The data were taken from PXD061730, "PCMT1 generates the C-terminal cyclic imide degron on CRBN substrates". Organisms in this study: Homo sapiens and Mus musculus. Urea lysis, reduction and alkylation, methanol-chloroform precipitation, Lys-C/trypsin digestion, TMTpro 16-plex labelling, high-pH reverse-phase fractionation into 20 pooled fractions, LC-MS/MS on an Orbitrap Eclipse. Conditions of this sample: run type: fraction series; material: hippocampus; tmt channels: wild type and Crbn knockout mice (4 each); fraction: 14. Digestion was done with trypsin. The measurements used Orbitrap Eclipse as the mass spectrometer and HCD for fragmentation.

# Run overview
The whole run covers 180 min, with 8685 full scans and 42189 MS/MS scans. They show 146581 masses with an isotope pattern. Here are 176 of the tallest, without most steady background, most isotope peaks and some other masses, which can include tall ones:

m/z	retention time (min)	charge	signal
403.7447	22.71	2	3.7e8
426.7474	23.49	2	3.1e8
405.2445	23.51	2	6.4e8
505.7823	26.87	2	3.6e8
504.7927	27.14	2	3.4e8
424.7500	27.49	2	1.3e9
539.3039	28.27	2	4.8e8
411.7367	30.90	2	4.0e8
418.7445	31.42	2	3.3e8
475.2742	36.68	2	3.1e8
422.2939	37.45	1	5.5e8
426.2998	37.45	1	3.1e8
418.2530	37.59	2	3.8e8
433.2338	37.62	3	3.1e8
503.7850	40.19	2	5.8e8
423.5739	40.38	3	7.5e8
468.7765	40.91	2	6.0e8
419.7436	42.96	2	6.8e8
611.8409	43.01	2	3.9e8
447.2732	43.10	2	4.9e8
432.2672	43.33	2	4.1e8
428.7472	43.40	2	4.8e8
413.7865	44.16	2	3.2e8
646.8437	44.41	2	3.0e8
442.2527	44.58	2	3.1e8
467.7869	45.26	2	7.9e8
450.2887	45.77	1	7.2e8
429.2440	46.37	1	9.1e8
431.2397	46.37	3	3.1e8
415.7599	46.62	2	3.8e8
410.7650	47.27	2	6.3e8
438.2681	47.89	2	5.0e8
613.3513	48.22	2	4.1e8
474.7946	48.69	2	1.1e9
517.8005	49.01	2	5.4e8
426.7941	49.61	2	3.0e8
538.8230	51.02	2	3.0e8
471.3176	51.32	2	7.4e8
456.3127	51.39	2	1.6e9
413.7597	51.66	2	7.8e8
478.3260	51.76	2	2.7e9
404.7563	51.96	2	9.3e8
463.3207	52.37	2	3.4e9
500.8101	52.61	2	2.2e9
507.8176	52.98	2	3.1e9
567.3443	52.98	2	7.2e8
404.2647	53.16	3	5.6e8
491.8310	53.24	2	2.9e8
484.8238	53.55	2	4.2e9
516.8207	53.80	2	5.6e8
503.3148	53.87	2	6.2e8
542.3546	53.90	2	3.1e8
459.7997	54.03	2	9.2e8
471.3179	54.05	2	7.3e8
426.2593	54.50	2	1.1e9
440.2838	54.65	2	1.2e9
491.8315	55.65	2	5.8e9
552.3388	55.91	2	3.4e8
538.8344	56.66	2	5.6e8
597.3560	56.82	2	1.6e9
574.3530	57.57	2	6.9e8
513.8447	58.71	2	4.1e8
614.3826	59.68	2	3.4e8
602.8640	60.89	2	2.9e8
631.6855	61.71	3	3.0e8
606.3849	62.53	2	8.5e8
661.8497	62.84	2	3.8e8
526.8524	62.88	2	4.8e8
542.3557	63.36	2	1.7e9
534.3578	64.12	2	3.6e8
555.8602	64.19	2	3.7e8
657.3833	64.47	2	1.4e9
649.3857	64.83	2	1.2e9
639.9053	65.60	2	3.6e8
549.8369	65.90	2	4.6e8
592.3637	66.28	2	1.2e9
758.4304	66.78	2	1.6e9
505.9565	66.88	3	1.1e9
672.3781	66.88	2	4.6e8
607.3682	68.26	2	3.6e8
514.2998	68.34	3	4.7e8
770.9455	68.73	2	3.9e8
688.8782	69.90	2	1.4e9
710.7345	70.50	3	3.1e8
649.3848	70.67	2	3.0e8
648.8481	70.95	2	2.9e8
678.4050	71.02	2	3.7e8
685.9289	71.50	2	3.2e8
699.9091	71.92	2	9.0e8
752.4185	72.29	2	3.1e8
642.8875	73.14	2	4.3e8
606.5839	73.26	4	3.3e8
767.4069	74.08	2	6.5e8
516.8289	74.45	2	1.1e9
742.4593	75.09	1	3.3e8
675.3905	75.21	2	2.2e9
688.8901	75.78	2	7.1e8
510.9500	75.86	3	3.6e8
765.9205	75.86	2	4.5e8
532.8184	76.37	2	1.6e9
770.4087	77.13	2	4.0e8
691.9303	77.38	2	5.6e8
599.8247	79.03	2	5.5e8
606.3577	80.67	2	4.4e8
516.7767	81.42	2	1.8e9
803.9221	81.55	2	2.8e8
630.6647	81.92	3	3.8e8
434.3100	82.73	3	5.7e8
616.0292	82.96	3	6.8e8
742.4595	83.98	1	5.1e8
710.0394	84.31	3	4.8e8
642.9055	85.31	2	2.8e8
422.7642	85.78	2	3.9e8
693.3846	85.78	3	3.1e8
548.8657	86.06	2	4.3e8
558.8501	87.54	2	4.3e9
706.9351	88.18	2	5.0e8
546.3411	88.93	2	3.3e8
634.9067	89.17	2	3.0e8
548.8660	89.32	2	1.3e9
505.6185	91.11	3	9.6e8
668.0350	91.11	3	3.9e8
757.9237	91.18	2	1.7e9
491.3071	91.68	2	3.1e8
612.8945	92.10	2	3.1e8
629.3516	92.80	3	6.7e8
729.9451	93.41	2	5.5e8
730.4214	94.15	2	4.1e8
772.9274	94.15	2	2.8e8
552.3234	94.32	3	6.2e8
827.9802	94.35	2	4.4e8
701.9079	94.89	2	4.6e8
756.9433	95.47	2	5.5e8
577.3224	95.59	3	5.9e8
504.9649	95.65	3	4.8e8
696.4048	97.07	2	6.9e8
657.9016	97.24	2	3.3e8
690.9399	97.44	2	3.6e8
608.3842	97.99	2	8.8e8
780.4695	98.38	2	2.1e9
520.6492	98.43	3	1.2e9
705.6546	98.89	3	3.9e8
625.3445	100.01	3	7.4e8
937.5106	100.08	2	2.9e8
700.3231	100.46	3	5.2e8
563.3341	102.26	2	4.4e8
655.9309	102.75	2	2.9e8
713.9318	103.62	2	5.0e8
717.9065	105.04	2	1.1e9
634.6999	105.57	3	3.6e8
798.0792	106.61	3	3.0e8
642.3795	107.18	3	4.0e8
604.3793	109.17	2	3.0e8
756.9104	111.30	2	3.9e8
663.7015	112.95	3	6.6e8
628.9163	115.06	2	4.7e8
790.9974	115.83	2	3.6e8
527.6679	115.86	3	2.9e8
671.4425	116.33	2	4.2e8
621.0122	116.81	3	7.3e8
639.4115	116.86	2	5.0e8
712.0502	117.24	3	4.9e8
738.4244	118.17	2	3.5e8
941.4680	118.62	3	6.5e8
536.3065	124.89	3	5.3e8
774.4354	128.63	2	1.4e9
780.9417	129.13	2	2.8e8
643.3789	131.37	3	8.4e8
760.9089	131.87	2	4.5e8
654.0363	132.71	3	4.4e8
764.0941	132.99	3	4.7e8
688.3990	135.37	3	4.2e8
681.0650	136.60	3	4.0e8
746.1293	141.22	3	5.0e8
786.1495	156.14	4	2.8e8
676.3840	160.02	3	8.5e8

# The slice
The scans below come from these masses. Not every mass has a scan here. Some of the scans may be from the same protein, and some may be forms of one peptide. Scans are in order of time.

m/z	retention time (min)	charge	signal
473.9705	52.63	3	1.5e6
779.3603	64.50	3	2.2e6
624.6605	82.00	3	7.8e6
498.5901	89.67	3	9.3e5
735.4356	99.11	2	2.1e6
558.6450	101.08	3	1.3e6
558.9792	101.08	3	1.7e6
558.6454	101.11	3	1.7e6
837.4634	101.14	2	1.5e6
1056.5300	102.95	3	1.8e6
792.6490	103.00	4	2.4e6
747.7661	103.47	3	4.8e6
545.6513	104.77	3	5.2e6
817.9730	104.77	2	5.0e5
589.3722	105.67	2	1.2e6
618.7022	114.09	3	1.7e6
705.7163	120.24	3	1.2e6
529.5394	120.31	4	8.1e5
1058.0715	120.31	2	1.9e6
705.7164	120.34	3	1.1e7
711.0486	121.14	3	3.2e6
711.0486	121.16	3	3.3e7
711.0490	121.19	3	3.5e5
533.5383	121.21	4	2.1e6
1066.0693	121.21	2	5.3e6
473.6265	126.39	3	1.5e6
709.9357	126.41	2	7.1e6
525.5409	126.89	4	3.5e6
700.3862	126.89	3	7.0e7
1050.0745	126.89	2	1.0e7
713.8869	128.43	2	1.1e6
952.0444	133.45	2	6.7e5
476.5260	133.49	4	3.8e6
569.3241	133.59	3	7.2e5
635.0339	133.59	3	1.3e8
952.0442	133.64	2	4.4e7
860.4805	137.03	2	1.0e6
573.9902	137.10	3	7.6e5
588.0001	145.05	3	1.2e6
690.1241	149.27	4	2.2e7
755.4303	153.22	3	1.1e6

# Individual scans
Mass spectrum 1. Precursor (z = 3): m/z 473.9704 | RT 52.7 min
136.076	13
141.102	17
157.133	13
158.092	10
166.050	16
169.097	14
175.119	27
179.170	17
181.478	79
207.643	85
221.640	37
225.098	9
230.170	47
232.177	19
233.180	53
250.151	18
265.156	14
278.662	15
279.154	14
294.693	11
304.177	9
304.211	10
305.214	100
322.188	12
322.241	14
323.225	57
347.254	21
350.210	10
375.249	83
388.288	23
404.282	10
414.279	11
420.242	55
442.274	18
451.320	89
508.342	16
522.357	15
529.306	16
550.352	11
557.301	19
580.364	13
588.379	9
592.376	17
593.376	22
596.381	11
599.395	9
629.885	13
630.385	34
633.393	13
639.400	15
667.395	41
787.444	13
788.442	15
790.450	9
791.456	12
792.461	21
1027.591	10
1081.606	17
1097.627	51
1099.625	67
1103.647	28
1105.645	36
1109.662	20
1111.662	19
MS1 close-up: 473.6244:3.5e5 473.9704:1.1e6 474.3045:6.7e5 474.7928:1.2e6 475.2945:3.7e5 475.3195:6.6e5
Explained peaks: none made
Rank 1: no confident match

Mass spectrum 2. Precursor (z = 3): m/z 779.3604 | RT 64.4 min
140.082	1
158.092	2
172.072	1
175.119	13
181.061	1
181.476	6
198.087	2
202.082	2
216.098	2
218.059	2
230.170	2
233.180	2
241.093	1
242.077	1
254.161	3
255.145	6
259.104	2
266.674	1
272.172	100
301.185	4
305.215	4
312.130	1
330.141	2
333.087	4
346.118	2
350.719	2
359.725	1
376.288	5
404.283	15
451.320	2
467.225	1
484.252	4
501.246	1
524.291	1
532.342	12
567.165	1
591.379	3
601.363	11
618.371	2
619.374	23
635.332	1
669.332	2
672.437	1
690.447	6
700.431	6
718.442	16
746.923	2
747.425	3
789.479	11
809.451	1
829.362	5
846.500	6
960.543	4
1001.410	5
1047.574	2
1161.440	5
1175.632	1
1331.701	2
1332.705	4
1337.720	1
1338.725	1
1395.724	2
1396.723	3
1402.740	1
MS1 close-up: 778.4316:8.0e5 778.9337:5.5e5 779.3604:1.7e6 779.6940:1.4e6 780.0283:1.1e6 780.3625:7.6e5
Explained peaks:
ion	m/z
y2	272.172
b3	619.374
b4	718.442
b1	404.283
y1	175.119
b2	532.342
b5	789.479
b3-H2O	601.363
y2-NH3	255.145
b6	846.500
a4	690.447
b4-H2O	700.431
y7	829.362
y9	1001.410
y10	1161.440
a1	376.288
y4	484.252
cleaved tag	305.215
b7	960.543
internal C[+57.0215]GD	333.087
y2-H2O	254.161
a3	591.379
y6	669.332
internal NSQ	330.141
internal QC[+57.0215]G	346.118
internal GNS	259.104
internal NS	202.082
b8	1047.574
internal QS	216.098
internal C[+57.0215]G	218.059
internal QS-H2O	198.087
y1-NH3	158.092
internal GNS-H2O	241.093
y4-NH3	467.225
internal NSQ-H2O	312.130
b9	1175.632
internal GN	172.072
Rank 1: [+304.2071]-VQSVAGNSQC[+57.0215]GDC[+57.0215]GQPDPR
Estimated probability: 99%

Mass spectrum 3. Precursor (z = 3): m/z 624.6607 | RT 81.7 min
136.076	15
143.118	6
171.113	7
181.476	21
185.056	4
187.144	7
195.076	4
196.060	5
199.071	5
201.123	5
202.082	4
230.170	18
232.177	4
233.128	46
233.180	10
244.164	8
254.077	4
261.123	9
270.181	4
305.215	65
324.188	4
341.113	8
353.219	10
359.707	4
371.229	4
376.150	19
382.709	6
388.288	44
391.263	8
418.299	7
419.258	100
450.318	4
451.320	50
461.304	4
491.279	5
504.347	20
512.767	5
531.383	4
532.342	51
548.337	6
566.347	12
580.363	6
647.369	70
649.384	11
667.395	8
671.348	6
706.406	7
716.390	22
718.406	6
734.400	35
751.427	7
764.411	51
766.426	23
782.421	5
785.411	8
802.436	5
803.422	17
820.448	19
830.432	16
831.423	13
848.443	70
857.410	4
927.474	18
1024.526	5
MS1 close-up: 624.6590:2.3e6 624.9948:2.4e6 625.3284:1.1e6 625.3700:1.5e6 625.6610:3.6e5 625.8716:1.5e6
Explained peaks: none made
Rank 1: none found

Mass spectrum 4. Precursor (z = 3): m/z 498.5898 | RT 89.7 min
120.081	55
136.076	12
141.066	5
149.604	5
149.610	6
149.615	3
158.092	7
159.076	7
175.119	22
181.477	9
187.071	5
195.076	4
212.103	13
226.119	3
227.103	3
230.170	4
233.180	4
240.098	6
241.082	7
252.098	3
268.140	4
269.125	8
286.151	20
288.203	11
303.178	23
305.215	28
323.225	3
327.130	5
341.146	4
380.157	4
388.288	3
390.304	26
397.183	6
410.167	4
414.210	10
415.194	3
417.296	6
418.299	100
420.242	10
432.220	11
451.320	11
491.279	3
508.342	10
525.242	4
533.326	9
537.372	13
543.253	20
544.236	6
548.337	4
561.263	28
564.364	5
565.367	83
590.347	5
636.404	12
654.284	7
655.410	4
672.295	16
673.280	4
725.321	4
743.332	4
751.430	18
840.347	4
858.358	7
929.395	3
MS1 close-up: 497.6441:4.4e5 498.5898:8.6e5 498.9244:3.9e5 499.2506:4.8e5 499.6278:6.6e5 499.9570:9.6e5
Explained peaks:
ion	m/z
b1	418.299
b2	565.367
immonium F	120.081
cleaved tag	305.215
y4	561.263
a1	390.304
y2	303.178
y1	175.119
y2-NH3	286.151
y4-H2O	543.253
b4	751.430
y5	672.295
a2	537.372
b3	636.404
y3	432.220
y3-H2O	414.210
y1-NH3	158.092
y7	858.358
internal E[-18.0106]E	241.082
internal AD-CO	159.076
y5-H2O	654.284
y4-NH3	544.236
internal AD	187.071
y6	743.332
y6-H2O	725.321
y7-H2O	840.347
y3-NH3	415.194
y8	929.395
Rank 1: [+304.2071]-LFADAE[-18.0106]EEQR
Estimated probability: 75%
Other possibilities: [+304.2071]-LFADAEE[-18.0106]EQR (10%)
The peaks do not settle the modification site.

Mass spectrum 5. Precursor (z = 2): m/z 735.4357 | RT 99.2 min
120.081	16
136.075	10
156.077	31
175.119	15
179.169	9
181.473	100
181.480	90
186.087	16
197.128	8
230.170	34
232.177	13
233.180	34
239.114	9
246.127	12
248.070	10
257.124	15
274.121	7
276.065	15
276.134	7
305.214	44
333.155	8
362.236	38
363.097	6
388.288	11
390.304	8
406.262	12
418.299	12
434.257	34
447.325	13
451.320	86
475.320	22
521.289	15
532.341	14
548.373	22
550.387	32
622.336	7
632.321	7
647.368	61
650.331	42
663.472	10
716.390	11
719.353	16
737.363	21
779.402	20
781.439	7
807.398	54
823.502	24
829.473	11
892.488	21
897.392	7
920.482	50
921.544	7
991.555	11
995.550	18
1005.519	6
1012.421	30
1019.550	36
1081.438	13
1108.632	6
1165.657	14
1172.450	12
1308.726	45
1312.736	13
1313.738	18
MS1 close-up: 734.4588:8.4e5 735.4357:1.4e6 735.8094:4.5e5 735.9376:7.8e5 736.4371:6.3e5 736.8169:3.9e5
Explained peaks:
ion	m/z
y1	451.320
b4	647.368
b5	807.398
b6	920.482
cleaved tag	305.214
b1	362.236
b7	1019.550
y2	550.387
y4	823.502
b2	475.320
a6	892.488
a5	779.402
y6	995.550
b3	532.341
a2	447.325
a7	991.555
y3	663.472
y7	1108.632
Rank 1: [+304.2071]-GLGDC[+57.0215]LVK[+304.2071]
Estimated probability: 99%

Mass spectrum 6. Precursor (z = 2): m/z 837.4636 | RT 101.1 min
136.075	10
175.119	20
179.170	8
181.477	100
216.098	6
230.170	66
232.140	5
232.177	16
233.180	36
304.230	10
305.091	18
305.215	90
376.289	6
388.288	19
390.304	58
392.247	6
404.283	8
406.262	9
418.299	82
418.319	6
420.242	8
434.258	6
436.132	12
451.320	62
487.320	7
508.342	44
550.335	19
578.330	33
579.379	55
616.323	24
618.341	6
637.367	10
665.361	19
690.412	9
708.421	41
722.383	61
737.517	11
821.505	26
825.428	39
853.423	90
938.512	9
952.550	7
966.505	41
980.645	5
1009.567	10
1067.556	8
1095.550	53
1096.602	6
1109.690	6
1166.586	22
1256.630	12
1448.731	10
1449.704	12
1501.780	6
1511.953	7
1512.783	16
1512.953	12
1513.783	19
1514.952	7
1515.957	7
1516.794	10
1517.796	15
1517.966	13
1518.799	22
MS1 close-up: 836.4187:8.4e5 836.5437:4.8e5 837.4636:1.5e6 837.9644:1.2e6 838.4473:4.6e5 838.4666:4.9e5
Explained peaks:
ion	m/z
cleaved tag	305.215
b5	853.423
b1	418.299
y1	451.320
b4	722.383
a1	390.304
y3	579.379
b7	1095.550
y2	508.342
y4	708.421
b6	966.505
a5	825.428
b2	578.330
y5	821.505
b8	1166.586
b3	665.361
a2	550.335
internal C[+57.0215]SG	305.091
internal C[+57.0215]SGM	436.132
y9	1256.630
y7	1009.567
a3	637.367
y4-H2O	690.412
a6	938.512
a7	1067.556
y6	952.550
y8	1096.602
Rank 1: [+304.2071]-LC[+57.0215]SGMIEAGK[+304.2071]
Estimated probability: 99%

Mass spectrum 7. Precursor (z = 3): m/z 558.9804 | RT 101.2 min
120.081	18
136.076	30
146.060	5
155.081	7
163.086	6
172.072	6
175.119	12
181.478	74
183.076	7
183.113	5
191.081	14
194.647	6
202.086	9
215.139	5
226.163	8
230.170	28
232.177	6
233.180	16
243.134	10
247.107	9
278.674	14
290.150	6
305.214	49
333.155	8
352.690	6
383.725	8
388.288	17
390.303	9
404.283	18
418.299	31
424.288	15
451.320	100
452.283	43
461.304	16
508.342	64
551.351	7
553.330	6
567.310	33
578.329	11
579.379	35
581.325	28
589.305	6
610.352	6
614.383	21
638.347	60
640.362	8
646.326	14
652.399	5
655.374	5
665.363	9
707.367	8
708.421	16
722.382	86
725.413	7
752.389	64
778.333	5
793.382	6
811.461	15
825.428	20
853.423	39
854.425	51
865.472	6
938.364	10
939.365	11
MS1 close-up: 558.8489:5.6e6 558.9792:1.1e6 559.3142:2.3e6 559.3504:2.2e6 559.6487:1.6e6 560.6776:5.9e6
Explained peaks:
ion	m/z
y1	451.320
b4	722.382
y2	508.342
b5 M+1	854.425
cleaved tag	305.214
b5	853.423
y3	579.379
b1	418.299
a5	825.428
y4	708.421
b2	578.329
a1	390.303
b3	665.363
y1++	226.163
Rank 1: [+304.2071]-LC[+57.0215]SGMIEAGK[+304.2071] isolated at M+1
Estimated probability: 99%

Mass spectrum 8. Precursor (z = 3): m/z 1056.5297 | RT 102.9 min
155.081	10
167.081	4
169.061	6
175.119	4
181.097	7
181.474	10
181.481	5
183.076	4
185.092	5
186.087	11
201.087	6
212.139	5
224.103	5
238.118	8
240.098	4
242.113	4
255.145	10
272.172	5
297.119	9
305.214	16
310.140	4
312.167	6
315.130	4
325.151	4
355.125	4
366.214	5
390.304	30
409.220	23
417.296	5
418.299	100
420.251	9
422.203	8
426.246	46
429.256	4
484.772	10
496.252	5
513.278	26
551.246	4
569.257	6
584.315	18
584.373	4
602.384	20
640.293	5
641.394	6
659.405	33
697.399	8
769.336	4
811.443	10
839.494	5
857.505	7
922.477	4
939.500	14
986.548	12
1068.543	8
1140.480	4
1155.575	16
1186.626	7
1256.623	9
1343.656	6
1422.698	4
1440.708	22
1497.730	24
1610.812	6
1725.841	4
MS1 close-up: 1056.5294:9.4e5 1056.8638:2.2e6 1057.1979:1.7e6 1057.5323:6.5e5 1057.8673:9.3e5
Explained peaks:
ion	m/z
b1	418.299
y4	426.246
b4	659.405
a1	390.304
y5	513.278
y15	1497.730
y4-NH3	409.220
y14	1440.708
b3	602.384
y6	584.315
cleaved tag	305.214
y11	1155.575
y9	939.500
b7	986.548
internal GQ	186.087
y8	811.443
y2-NH3	255.145
internal GP	155.081
internal EGQ-H2O	297.119
y12	1256.623
y10	1068.543
y7	697.399
b6	857.505
b9	1186.626
b4-H2O	641.394
y16	1610.812
internal EA	201.087
y3-NH3	312.167
internal PSGPTE	569.257
y13	1343.656
internal PSG-H2O	224.103
y2	272.172
b6-H2O	839.494
internal PS	185.092
y5-NH3	496.252
b3-H2O	584.373
internal PSG	242.113
internal EGQ	315.130
y17	1725.841
y9-NH3	922.477
y1	175.119
internal EA-H2O	183.076
y14-H2O	1422.698
internal PS-H2O	167.081
Rank 1: [+304.2071]-LPSGPTEAEGQADLGPSTSEQNLASPGPR
Estimated probability: 99%

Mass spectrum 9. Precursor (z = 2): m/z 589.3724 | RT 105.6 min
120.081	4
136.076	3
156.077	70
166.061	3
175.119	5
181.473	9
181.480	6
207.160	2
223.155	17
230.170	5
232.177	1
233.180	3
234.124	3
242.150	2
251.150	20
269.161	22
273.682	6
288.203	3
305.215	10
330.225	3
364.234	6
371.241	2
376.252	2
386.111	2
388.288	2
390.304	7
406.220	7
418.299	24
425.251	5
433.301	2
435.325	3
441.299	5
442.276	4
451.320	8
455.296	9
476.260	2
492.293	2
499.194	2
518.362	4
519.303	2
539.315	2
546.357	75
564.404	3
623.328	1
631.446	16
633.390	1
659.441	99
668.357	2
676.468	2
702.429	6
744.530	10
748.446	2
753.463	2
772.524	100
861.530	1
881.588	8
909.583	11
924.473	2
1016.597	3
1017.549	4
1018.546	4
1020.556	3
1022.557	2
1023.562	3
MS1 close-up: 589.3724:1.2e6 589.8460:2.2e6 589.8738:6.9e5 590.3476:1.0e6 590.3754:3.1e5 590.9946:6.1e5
Explained peaks:
ion	m/z
b4	772.524
b3	659.441
b2	546.357
y1	156.077
b1	418.299
y2	269.161
y2-H2O	251.150
a3	631.446
b5	909.583
cleaved tag	305.215
a4	744.530
b5++	455.296
a5	881.588
y3	406.220
a1	390.304
internal ILH	364.234
a2	518.362
y4	519.303
internal QI	242.150
internal QILH	492.293
Rank 1: [+304.2071]-LQILHIH
Estimated probability: 98%

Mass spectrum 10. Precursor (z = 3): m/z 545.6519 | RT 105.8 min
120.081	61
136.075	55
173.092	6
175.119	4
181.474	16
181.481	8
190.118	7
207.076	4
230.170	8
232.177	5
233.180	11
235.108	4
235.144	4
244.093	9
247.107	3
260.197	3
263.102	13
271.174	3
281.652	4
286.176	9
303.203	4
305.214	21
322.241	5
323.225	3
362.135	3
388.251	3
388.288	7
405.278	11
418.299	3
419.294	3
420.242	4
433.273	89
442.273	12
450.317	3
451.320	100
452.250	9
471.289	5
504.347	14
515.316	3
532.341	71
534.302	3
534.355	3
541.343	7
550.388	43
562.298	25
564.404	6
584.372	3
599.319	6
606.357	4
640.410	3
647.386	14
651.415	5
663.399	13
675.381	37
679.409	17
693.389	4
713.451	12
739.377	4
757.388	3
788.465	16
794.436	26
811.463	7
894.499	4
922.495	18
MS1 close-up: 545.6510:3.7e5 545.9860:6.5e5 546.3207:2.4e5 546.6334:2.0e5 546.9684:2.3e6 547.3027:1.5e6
Explained peaks:
ion	m/z
y1	451.320
b1	433.273
b2	532.341
immonium F	120.081
immonium Y	136.075
y2	550.388
b4	794.436
cleaved tag	305.214
b5	922.495
b3	679.409
a2	504.347
internal FD	263.102
y3	713.451
a1	405.278
internal DQ	244.093
a3	651.415
internal FD-CO	235.108
a5	894.499
b2-NH3	515.316
Rank 1: [+304.2071]-QVFDQYVK[+304.2071]
Estimated probability: 99%

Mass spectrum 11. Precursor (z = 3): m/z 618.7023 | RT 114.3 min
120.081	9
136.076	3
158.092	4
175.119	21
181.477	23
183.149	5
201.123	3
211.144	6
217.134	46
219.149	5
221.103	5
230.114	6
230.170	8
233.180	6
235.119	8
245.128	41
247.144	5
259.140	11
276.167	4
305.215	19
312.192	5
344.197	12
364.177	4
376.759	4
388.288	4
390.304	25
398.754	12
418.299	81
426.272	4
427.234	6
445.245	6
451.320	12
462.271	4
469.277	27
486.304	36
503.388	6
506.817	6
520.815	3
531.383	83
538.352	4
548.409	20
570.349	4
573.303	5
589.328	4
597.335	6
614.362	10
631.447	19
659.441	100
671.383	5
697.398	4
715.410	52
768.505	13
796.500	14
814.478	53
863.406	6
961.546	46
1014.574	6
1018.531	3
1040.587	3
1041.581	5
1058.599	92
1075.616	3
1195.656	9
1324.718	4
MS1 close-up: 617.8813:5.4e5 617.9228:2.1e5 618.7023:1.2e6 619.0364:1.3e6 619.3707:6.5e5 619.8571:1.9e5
Explained peaks:
ion	m/z
b3	659.441
y9	1058.599
b2	531.383
b1	418.299
y7	814.478
y6	715.410
y8	961.546
internal PF-CO	217.134
internal PF	245.128
y4	486.304
y4-NH3	469.277
a1	390.304
y1	175.119
cleaved tag	305.215
a3	631.447
b4	796.500
a4	768.505
internal PFV	344.197
b4++	398.754
y2-NH3	259.140
y5	614.362
y10	1195.656
immonium F	120.081
internal HP	235.119
a2	503.388
internal TQ	230.114
internal PL	211.144
internal PFVT	445.245
y5-NH3	597.335
internal PL-CO	183.149
internal PLT	312.192
internal PFVTQ	573.303
y9-NH3	1041.581
internal FV-CO	219.149
internal FV	247.144
y1-NH3	158.092
y10-H2O++	589.328
y2	276.167
b7++	570.349
y6-H2O	697.398
b6++	520.815
y9-H2O	1040.587
internal VT	201.123
Rank 1: [+304.2071]-LLQHPFVTQPLTR
Estimated probability: 99%

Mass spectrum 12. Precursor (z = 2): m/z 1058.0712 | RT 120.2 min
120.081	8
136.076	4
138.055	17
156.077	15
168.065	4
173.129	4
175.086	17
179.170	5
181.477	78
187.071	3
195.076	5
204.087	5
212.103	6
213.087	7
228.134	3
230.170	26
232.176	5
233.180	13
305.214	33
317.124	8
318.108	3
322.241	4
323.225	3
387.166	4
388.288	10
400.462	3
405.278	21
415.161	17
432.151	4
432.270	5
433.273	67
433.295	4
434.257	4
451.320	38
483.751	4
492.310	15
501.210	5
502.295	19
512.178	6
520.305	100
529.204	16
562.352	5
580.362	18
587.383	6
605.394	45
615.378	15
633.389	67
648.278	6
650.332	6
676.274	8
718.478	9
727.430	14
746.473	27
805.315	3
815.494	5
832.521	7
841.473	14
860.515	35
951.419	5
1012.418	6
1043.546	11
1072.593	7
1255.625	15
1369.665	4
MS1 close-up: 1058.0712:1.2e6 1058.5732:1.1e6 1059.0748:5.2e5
Explained peaks:
ion	m/z
b2	520.305
b1	433.273
b3	633.389
a3	605.394
y1	451.320
b5	860.515
cleaved tag	305.214
b4	746.473
a1	405.278
b2-H2O	502.295
y2	580.362
internal PDW[+15.9949]	415.161
internal NPDW[+15.9949]	529.204
a2	492.310
y7	1255.625
b3-H2O	615.378
y3	727.430
y4	841.473
y5	1043.546
a4	718.478
immonium F	120.081
internal W[+15.9949]N	317.124
internal PDW[+15.9949]NF	676.274
a5	832.521
internal PD	213.087
b7	1072.593
internal NP	212.103
y2-H2O	562.352
y8	1369.665
internal DW[+15.9949]N	432.151
internal DW[+15.9949]	318.108
internal PDW[+15.9949]NFE	805.315
internal IN	228.134
Rank 1: [+304.2071]-QSIINPDW[+15.9949]NFEK[+304.2071]
Estimated probability: 90%

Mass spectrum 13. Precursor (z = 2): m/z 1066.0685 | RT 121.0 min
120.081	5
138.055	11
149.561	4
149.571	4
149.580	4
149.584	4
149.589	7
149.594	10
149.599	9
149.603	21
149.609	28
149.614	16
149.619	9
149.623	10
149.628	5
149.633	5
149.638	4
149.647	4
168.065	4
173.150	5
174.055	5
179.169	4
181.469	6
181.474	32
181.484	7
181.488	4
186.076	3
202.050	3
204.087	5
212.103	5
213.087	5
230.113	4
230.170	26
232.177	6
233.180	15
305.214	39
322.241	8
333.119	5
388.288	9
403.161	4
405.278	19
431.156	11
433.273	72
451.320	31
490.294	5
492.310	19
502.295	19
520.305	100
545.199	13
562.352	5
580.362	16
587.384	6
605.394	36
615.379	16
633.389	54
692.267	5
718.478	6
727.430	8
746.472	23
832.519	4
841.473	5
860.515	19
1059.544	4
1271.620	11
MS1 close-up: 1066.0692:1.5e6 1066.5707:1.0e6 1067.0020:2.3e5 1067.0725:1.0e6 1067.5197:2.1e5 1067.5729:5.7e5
Compared with scan 12, the neutral mass is about 15.99 Da heavier. Recurring here: scan 12's b2, b3, b4, b5, y1, y2, y3 and y4. Moved by the same mass: that scan's y5 to 1059.544, y7 to 1271.620.
Explained peaks:
ion	m/z
b2	520.305
b1	433.273
b3	633.389
cleaved tag	305.214
a3	605.394
y1	451.320
b4	746.472
b5	860.515
a2	492.310
b2-H2O	502.295
a1	405.278
b3-H2O	615.379
y2	580.362
internal NPDW[+31.9898]	545.199
internal PDW[+31.9898]	431.156
y7	1271.620
y3	727.430
a4	718.478
y4	841.473
internal PD	213.087
internal W[+31.9898]N	333.119
y2-H2O	562.352
internal NP	212.103
internal PDW[+31.9898]NF	692.267
immonium F	120.081
a5	832.519
y5	1059.544
Rank 1: [+304.2071]-QSIINPDW[+31.9898]NFEK[+304.2071]
Estimated probability: 90%

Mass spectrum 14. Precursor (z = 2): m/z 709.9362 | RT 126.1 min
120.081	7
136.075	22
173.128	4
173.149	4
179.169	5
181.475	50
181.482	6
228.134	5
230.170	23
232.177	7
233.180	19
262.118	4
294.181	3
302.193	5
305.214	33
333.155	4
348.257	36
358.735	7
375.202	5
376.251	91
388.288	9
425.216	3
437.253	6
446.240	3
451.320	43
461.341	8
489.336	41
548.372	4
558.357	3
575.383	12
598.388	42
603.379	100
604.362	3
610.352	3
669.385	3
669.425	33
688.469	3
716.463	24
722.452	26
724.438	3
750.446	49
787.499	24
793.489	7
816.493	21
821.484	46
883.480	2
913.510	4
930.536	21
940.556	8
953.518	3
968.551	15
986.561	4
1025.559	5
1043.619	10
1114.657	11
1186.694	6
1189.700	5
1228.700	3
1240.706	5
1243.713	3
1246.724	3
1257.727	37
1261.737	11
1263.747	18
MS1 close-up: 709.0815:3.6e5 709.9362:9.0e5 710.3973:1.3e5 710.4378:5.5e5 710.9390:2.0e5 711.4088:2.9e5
Explained peaks:
ion	m/z
b3	603.379
b1	376.251
b4	750.446
b5	821.484
y1	451.320
y2	598.388
b2	489.336
a1	348.257
y3	669.425
cleaved tag	305.214
a4	722.452
y4	816.493
y5	930.536
b6	968.551
a3	575.383
y6	1043.619
a2	461.341
a6	940.556
a5	793.489
immonium F	120.081
internal LNF	375.202
internal LN	228.134
y5-NH3	913.510
internal NFA	333.155
internal NF	262.118
internal LNFA	446.240
Rank 1: [+304.2071]-ALNFAFK[+304.2071]
Estimated probability: 99%

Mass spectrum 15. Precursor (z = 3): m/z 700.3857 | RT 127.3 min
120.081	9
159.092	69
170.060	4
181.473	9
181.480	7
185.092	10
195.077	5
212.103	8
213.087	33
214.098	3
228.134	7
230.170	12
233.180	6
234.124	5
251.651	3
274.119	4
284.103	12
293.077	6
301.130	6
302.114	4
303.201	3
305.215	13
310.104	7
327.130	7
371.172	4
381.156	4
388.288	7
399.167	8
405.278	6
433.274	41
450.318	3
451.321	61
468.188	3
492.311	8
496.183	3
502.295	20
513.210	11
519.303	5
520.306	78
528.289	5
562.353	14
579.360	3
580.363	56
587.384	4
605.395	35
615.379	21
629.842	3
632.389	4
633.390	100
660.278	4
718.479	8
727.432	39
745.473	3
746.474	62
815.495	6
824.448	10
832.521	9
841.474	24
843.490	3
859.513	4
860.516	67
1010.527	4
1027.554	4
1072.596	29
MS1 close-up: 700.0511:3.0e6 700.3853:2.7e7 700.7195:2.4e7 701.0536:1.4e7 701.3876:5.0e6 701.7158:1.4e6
Relative to scan 12, the neutral mass is about 15.99 Da lighter. The peaks in common include scan 12's b3, b4, b5, b7, y1, y2, y3 and y4. Moved by the same mass: that scan's y5 to 1027.554.
Explained peaks:
ion	m/z
b3	633.390
b2	520.306
immonium W	159.092
b5	860.516
b4	746.474
y1	451.321
y2	580.363
b1	433.274
y3	727.432
a3	605.395
internal PD	213.087
b7	1072.596
y4	841.474
b3-H2O	615.379
b2-H2O	502.295
y2-H2O	562.353
cleaved tag	305.215
internal NPDW	513.210
y4-NH3	824.448
internal PD-CO	185.092
immonium F	120.081
a5	832.521
a2	492.311
internal NP	212.103
a4	718.479
internal PDW	399.167
internal IN	228.134
internal NPD	327.130
internal WN	301.130
a1	405.278
y5	1027.554
internal PDWNF	660.278
internal DW	302.114
internal DW-CO	274.119
y5-NH3	1010.527
b5-NH3	843.490
Rank 1: [+304.2071]-QSIINPDWNFEK[+304.2071]
Estimated probability: 99%

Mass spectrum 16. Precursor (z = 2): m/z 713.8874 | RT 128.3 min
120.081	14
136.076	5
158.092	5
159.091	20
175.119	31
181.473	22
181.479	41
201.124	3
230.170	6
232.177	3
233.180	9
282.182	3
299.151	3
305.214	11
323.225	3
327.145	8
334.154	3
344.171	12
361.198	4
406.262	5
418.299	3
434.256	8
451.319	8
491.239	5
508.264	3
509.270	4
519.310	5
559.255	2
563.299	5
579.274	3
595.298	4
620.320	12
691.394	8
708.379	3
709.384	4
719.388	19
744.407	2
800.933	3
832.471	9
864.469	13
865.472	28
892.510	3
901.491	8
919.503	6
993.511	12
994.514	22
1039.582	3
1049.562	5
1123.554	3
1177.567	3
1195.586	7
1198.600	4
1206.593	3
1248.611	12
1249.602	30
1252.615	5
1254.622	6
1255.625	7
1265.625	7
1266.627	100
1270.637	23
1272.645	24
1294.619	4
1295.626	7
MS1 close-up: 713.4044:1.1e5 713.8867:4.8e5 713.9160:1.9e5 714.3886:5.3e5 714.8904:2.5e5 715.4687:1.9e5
Explained peaks:
ion	m/z
y1	175.119
immonium W	159.091
b4	719.388
immonium F	120.081
y7	864.469
y8	993.511
y2-NH3	344.171
b3	620.320
cleaved tag	305.214
b5	832.471
b1	434.256
b6-H2O	901.491
a4	691.394
b6	919.503
y3-NH3	491.239
y1-NH3	158.092
a1	406.262
b2	563.299
y4	595.298
y2	361.198
y3	508.264
y5	708.379
Rank 1: [+304.2071]-EQ[+0.9840]GVLSFWR
Estimated probability: 99%

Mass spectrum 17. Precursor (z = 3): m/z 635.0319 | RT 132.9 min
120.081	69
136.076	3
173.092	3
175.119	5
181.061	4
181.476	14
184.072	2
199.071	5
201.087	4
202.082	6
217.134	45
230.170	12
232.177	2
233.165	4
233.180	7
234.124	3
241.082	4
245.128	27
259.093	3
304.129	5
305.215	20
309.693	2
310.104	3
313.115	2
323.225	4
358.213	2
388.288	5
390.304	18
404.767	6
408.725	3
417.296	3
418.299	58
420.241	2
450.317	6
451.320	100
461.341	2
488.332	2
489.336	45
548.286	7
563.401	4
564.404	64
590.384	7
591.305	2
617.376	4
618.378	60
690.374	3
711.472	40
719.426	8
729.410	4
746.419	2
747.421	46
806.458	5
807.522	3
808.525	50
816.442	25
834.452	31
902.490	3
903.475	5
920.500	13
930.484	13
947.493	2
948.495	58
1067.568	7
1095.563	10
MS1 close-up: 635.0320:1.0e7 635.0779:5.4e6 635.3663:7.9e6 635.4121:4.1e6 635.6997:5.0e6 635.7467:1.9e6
Explained peaks:
ion	m/z
y1	451.320
immonium F	120.081
y2	564.404
b3	618.378
b6	948.495
b1	418.299
y4	808.525
b4	747.421
b2	489.336
internal FP-CO	217.134
y3	711.472
b5	834.452
internal FP	245.128
b5-H2O	816.442
cleaved tag	305.215
a1	390.304
b6-H2O	930.484
a6	920.500
b7	1095.563
a4	719.426
a7	1067.568
a3	590.384
y4++	404.767
internal SN	202.082
a5	806.458
b4-H2O	729.410
internal EE-H2O	241.082
internal AE	201.087
internal EE	259.093
internal AE-CO	173.092
internal SN-H2O	184.072
internal PFI	358.213
a2	461.341
Rank 1: [+304.2071]-IAEESNFPFIK[+304.2071]
Estimated probability: 99%

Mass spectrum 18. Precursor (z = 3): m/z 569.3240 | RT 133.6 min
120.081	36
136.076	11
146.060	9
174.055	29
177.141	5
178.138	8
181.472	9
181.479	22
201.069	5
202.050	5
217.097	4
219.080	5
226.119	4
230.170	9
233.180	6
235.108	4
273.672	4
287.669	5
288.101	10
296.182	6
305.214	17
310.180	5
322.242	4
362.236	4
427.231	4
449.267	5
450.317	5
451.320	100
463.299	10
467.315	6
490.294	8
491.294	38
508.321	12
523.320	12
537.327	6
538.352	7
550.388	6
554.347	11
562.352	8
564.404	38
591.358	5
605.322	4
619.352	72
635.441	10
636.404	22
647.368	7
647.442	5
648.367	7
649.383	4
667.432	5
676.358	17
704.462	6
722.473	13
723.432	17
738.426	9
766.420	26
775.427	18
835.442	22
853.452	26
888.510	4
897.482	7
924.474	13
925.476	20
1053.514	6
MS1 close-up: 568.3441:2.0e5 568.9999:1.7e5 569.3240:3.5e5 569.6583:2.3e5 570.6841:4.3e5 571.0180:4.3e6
Explained peaks:
ion	m/z
y1	451.320
b2	619.352
y2	564.404
b1	491.294
immonium F	120.081
b3	766.420
b4	853.452
b4-H2O	835.442
cleaved tag	305.214
y4	722.473
a1	463.299
y3	635.441
a3	738.426
y4-H2O	704.462
b6-H2O	1053.514
a2	591.358
internal SM-H2O	201.069
internal SM	219.080
internal FS	235.108
internal FS-H2O	217.097
Rank 1: [+304.2071]-WQFSMSAIK[+304.2071]
Estimated probability: 99%

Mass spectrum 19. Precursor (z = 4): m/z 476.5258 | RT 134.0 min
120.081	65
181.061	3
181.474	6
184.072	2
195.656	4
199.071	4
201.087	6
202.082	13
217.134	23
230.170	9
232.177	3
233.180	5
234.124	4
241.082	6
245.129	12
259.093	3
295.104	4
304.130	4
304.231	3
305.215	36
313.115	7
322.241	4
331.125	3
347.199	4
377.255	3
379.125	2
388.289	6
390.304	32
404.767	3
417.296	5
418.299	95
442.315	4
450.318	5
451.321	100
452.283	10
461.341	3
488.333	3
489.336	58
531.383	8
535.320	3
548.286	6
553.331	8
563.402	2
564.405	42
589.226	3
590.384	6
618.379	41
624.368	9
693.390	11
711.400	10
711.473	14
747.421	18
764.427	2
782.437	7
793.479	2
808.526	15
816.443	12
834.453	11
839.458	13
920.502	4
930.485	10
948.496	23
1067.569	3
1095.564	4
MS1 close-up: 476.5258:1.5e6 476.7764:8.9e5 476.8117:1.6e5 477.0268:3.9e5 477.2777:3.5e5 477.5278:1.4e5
Same neutral mass as scan 17, at another charge. Recurring here: that scan's b5, b6, b7, y1, y2, y3, y4 and y4++.
Explained peaks:
ion	m/z
y1	451.321
b1	418.299
immonium F	120.081
b2	489.336
y2	564.405
b3	618.379
cleaved tag	305.215
a1	390.304
internal FP-CO	217.134
b6	948.496
b4	747.421
y4	808.526
y3	711.473
internal SN	202.082
b5-H2O	816.443
internal FP	245.129
b5	834.453
b6-H2O	930.485
internal ESN-H2O	313.115
internal EE-H2O	241.082
internal AE	201.087
a3	590.384
a6	920.502
b7	1095.564
y6++	535.320
a2	461.341
a7	1067.569
y4++	404.767
internal EE	259.093
internal ESN	331.125
internal SN-H2O	184.072
Rank 1: [+304.2071]-IAEESNFPFIK[+304.2071]
Estimated probability: 99%

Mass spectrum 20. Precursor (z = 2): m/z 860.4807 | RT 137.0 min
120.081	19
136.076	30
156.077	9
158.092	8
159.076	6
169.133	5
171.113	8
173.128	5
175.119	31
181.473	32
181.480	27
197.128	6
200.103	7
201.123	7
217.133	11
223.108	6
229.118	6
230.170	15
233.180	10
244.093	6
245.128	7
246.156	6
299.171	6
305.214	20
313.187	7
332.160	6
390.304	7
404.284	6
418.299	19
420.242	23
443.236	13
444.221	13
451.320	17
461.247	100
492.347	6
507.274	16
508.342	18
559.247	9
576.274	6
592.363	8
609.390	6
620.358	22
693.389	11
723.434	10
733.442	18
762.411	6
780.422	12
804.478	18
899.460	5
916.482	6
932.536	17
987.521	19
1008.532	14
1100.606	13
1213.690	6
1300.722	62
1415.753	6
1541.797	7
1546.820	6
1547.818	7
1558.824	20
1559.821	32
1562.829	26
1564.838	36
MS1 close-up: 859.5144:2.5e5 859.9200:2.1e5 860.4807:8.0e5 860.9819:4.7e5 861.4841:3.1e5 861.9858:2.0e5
Explained peaks:
ion	m/z
y4	461.247
y12	1300.722
y1	175.119
b1	420.242
b3	620.358
cleaved tag	305.214
y9	987.521
b4	733.442
b5	804.478
b6	932.536
b2	507.274
y4-H2O	443.236
y10	1100.606
y4-NH3	444.221
y5-NH3	559.247
a3	592.363
y1-NH3	158.092
internal AQ	200.103
internal SI	201.123
internal LAQ	313.187
internal LD	229.118
y11	1213.690
y2	246.156
internal DQ	244.093
y8	916.482
internal AQV	299.171
y5	576.274
internal SA	159.076
y8-NH3	899.460
internal SI-CO	173.128
Rank 1: [+304.2071]-N[+0.9840]SILAQVLDQSAR
Estimated probability: 99%

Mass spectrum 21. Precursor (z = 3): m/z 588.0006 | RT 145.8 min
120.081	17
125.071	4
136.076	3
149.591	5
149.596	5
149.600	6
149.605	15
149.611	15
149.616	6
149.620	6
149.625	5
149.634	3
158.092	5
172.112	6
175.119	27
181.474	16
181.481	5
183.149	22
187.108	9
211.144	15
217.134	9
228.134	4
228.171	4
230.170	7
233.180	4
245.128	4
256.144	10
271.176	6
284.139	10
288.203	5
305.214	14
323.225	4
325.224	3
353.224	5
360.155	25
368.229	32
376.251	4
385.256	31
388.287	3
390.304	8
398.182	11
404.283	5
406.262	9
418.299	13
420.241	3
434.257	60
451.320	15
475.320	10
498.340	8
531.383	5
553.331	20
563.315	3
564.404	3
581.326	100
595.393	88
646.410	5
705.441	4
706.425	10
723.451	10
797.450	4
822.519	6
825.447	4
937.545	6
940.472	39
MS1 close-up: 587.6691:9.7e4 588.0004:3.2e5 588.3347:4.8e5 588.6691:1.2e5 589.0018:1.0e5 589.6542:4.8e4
Explained peaks:
ion	m/z
b2	581.326
y5	595.393
b1	434.257
b5	940.472
y3-NH3	368.229
y3	385.256
y1	175.119
internal PFD	360.155
internal PI-CO	183.149
a2	553.331
immonium F	120.081
internal PI	211.144
cleaved tag	305.214
y6-NH3	706.425
y6	723.451
internal FP-CO	217.134
a1	406.262
y4	498.340
y7	822.519
y8	937.545
y2-NH3	271.176
y2	288.203
y1-NH3	158.092
internal VQ	228.134
a4	797.450
internal FP	245.128
b4	825.447
b2-H2O	563.315
Rank 1: [+304.2071]-EFPFDVQPIPLR
Estimated probability: 99%

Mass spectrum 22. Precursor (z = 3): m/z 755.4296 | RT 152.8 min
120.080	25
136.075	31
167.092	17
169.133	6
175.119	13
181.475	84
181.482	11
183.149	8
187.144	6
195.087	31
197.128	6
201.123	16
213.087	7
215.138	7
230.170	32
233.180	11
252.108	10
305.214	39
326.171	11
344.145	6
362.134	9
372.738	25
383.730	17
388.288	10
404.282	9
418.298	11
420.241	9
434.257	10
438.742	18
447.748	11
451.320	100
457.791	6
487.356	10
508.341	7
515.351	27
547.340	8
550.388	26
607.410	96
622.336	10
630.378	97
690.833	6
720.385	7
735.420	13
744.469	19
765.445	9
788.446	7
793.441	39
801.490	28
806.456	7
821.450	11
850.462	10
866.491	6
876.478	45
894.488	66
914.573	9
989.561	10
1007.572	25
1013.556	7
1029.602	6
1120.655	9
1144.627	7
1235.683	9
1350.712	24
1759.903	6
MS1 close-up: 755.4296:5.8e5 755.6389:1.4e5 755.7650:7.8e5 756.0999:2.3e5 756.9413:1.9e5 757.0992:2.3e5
Explained peaks:
ion	m/z
y1	451.320
b3	630.378
y3	607.410
b5	894.488
b5-H2O	876.478
b4	793.441
cleaved tag	305.214
internal GH	195.087
immonium Y	136.075
y5	801.490
b2	515.351
y2	550.388
b6	1007.572
y4++	372.738
b9	1350.712
y4	744.469
internal GH-CO	167.092
b6-H2O	989.561
a2	487.356
internal GHG	252.108
a4	765.445
y6	914.573
b7	1120.655
b8	1235.683
internal TI	215.138
y8	1144.627
internal LDD	344.145
internal TI-CO	187.144
y6++	457.791
internal TI-H2O	197.128
y7	1029.602
a5	866.491
Rank 1: [+304.2071]-PIDYTILDDIGHGVK[+304.2071]
Estimated probability: 99%

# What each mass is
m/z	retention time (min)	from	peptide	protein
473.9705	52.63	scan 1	unknown	-
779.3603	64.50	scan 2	[+304.2071]-VQSVAGNSQC[+57.0215]GDC[+57.0215]GQPDPR	Acap3
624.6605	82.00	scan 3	unknown	-
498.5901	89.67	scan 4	[+304.2071]-LFADAE[-18.0106]EEQR (site uncertain)	Nsf
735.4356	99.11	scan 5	[+304.2071]-GLGDC[+57.0215]LVK[+304.2071]	Slc25a5 (or a close relative)
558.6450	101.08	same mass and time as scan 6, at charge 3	[+304.2071]-LC[+57.0215]SGMIEAGK[+304.2071]	Acap3
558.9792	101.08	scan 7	[+304.2071]-LC[+57.0215]SGMIEAGK[+304.2071] isolated at M+1	Acap3
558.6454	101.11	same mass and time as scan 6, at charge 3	[+304.2071]-LC[+57.0215]SGMIEAGK[+304.2071]	Acap3
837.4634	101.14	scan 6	[+304.2071]-LC[+57.0215]SGMIEAGK[+304.2071]	Acap3
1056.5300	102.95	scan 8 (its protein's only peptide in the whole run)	[+304.2071]-LPSGPTEAEGQADLGPSTSEQNLASPGPR	C2cd4c (rests on one peptide)
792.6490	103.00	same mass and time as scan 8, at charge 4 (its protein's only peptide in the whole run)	[+304.2071]-LPSGPTEAEGQADLGPSTSEQNLASPGPR	C2cd4c (rests on one peptide)
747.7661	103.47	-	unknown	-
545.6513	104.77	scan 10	[+304.2071]-QVFDQYVK[+304.2071]	Tcerg1
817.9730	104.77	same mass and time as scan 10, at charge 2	[+304.2071]-QVFDQYVK[+304.2071]	Tcerg1
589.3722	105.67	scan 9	[+304.2071]-LQILHIH	Nsf
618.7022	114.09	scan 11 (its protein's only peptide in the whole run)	[+304.2071]-LLQHPFVTQPLTR	Map4k3 (rests on one peptide)
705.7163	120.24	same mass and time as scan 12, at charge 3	[+304.2071]-QSIINPDW[+15.9949]NFEK[+304.2071]	Nsf
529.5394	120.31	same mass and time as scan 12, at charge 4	[+304.2071]-QSIINPDW[+15.9949]NFEK[+304.2071]	Nsf
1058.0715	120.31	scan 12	[+304.2071]-QSIINPDW[+15.9949]NFEK[+304.2071]	Nsf
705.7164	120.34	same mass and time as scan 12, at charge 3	[+304.2071]-QSIINPDW[+15.9949]NFEK[+304.2071]	Nsf
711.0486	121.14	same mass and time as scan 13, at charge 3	[+304.2071]-QSIINPDW[+31.9898]NFEK[+304.2071]	Nsf
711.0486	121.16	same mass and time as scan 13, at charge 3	[+304.2071]-QSIINPDW[+31.9898]NFEK[+304.2071]	Nsf
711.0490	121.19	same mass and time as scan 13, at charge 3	[+304.2071]-QSIINPDW[+31.9898]NFEK[+304.2071]	Nsf
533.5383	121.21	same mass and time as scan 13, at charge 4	[+304.2071]-QSIINPDW[+31.9898]NFEK[+304.2071]	Nsf
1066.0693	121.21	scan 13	[+304.2071]-QSIINPDW[+31.9898]NFEK[+304.2071]	Nsf
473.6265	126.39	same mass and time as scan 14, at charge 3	[+304.2071]-ALNFAFK[+304.2071]	Slc25a5 (or a close relative)
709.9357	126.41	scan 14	[+304.2071]-ALNFAFK[+304.2071]	Slc25a5 (or a close relative)
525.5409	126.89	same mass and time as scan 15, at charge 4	[+304.2071]-QSIINPDWNFEK[+304.2071]	Nsf
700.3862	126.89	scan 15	[+304.2071]-QSIINPDWNFEK[+304.2071]	Nsf
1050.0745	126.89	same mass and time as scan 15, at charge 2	[+304.2071]-QSIINPDWNFEK[+304.2071]	Nsf
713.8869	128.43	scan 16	[+304.2071]-EQ[+0.9840]GVLSFWR	Slc25a5 (or a close relative)
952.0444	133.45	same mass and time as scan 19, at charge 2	[+304.2071]-IAEESNFPFIK[+304.2071]	Nsf
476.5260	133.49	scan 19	[+304.2071]-IAEESNFPFIK[+304.2071]	Nsf
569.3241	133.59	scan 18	[+304.2071]-WQFSMSAIK[+304.2071]	Tcerg1
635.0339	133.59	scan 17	[+304.2071]-IAEESNFPFIK[+304.2071]	Nsf
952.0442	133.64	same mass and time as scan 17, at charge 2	[+304.2071]-IAEESNFPFIK[+304.2071]	Nsf
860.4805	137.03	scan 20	[+304.2071]-N[+0.9840]SILAQVLDQSAR	Pdcd5
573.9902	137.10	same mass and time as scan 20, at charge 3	[+304.2071]-N[+0.9840]SILAQVLDQSAR	Pdcd5
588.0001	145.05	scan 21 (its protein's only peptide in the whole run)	[+304.2071]-EFPFDVQPIPLR	Aida (rests on one peptide)
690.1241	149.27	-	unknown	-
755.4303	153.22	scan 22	[+304.2071]-PIDYTILDDIGHGVK[+304.2071]	Abi2

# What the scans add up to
- Scans 2, 6 and 7: 2 peptides of Arf-GAP with coiled-coil, ANK repeat and PH domain-containing protein (Acap3, Q6NXL5). These scans cover residues 39-48 and 409-427 of its 833 residues.
- Scans 4, 9, 12, 13, 15, 17 and 19: 4 peptides of Vesicle-fusing ATPase (Nsf, P46460). These scans cover residues 206-217, 305-314, 404-410 and 556-566 of its 744 residues.
- Scans 5, 14 and 16: 3 peptides of ADP/ATP translocase 2 (Slc25a5, P51881). These scans cover residues 64-72, 86-92 and 156-163 of its 298 residues. Each could also come from a close relative.
- Scans 10 and 18: 2 peptides of Transcription elongation regulator 1 (Tcerg1, Q8CGF7). These scans cover residues 602-610 and 706-713 of its 1100 residues.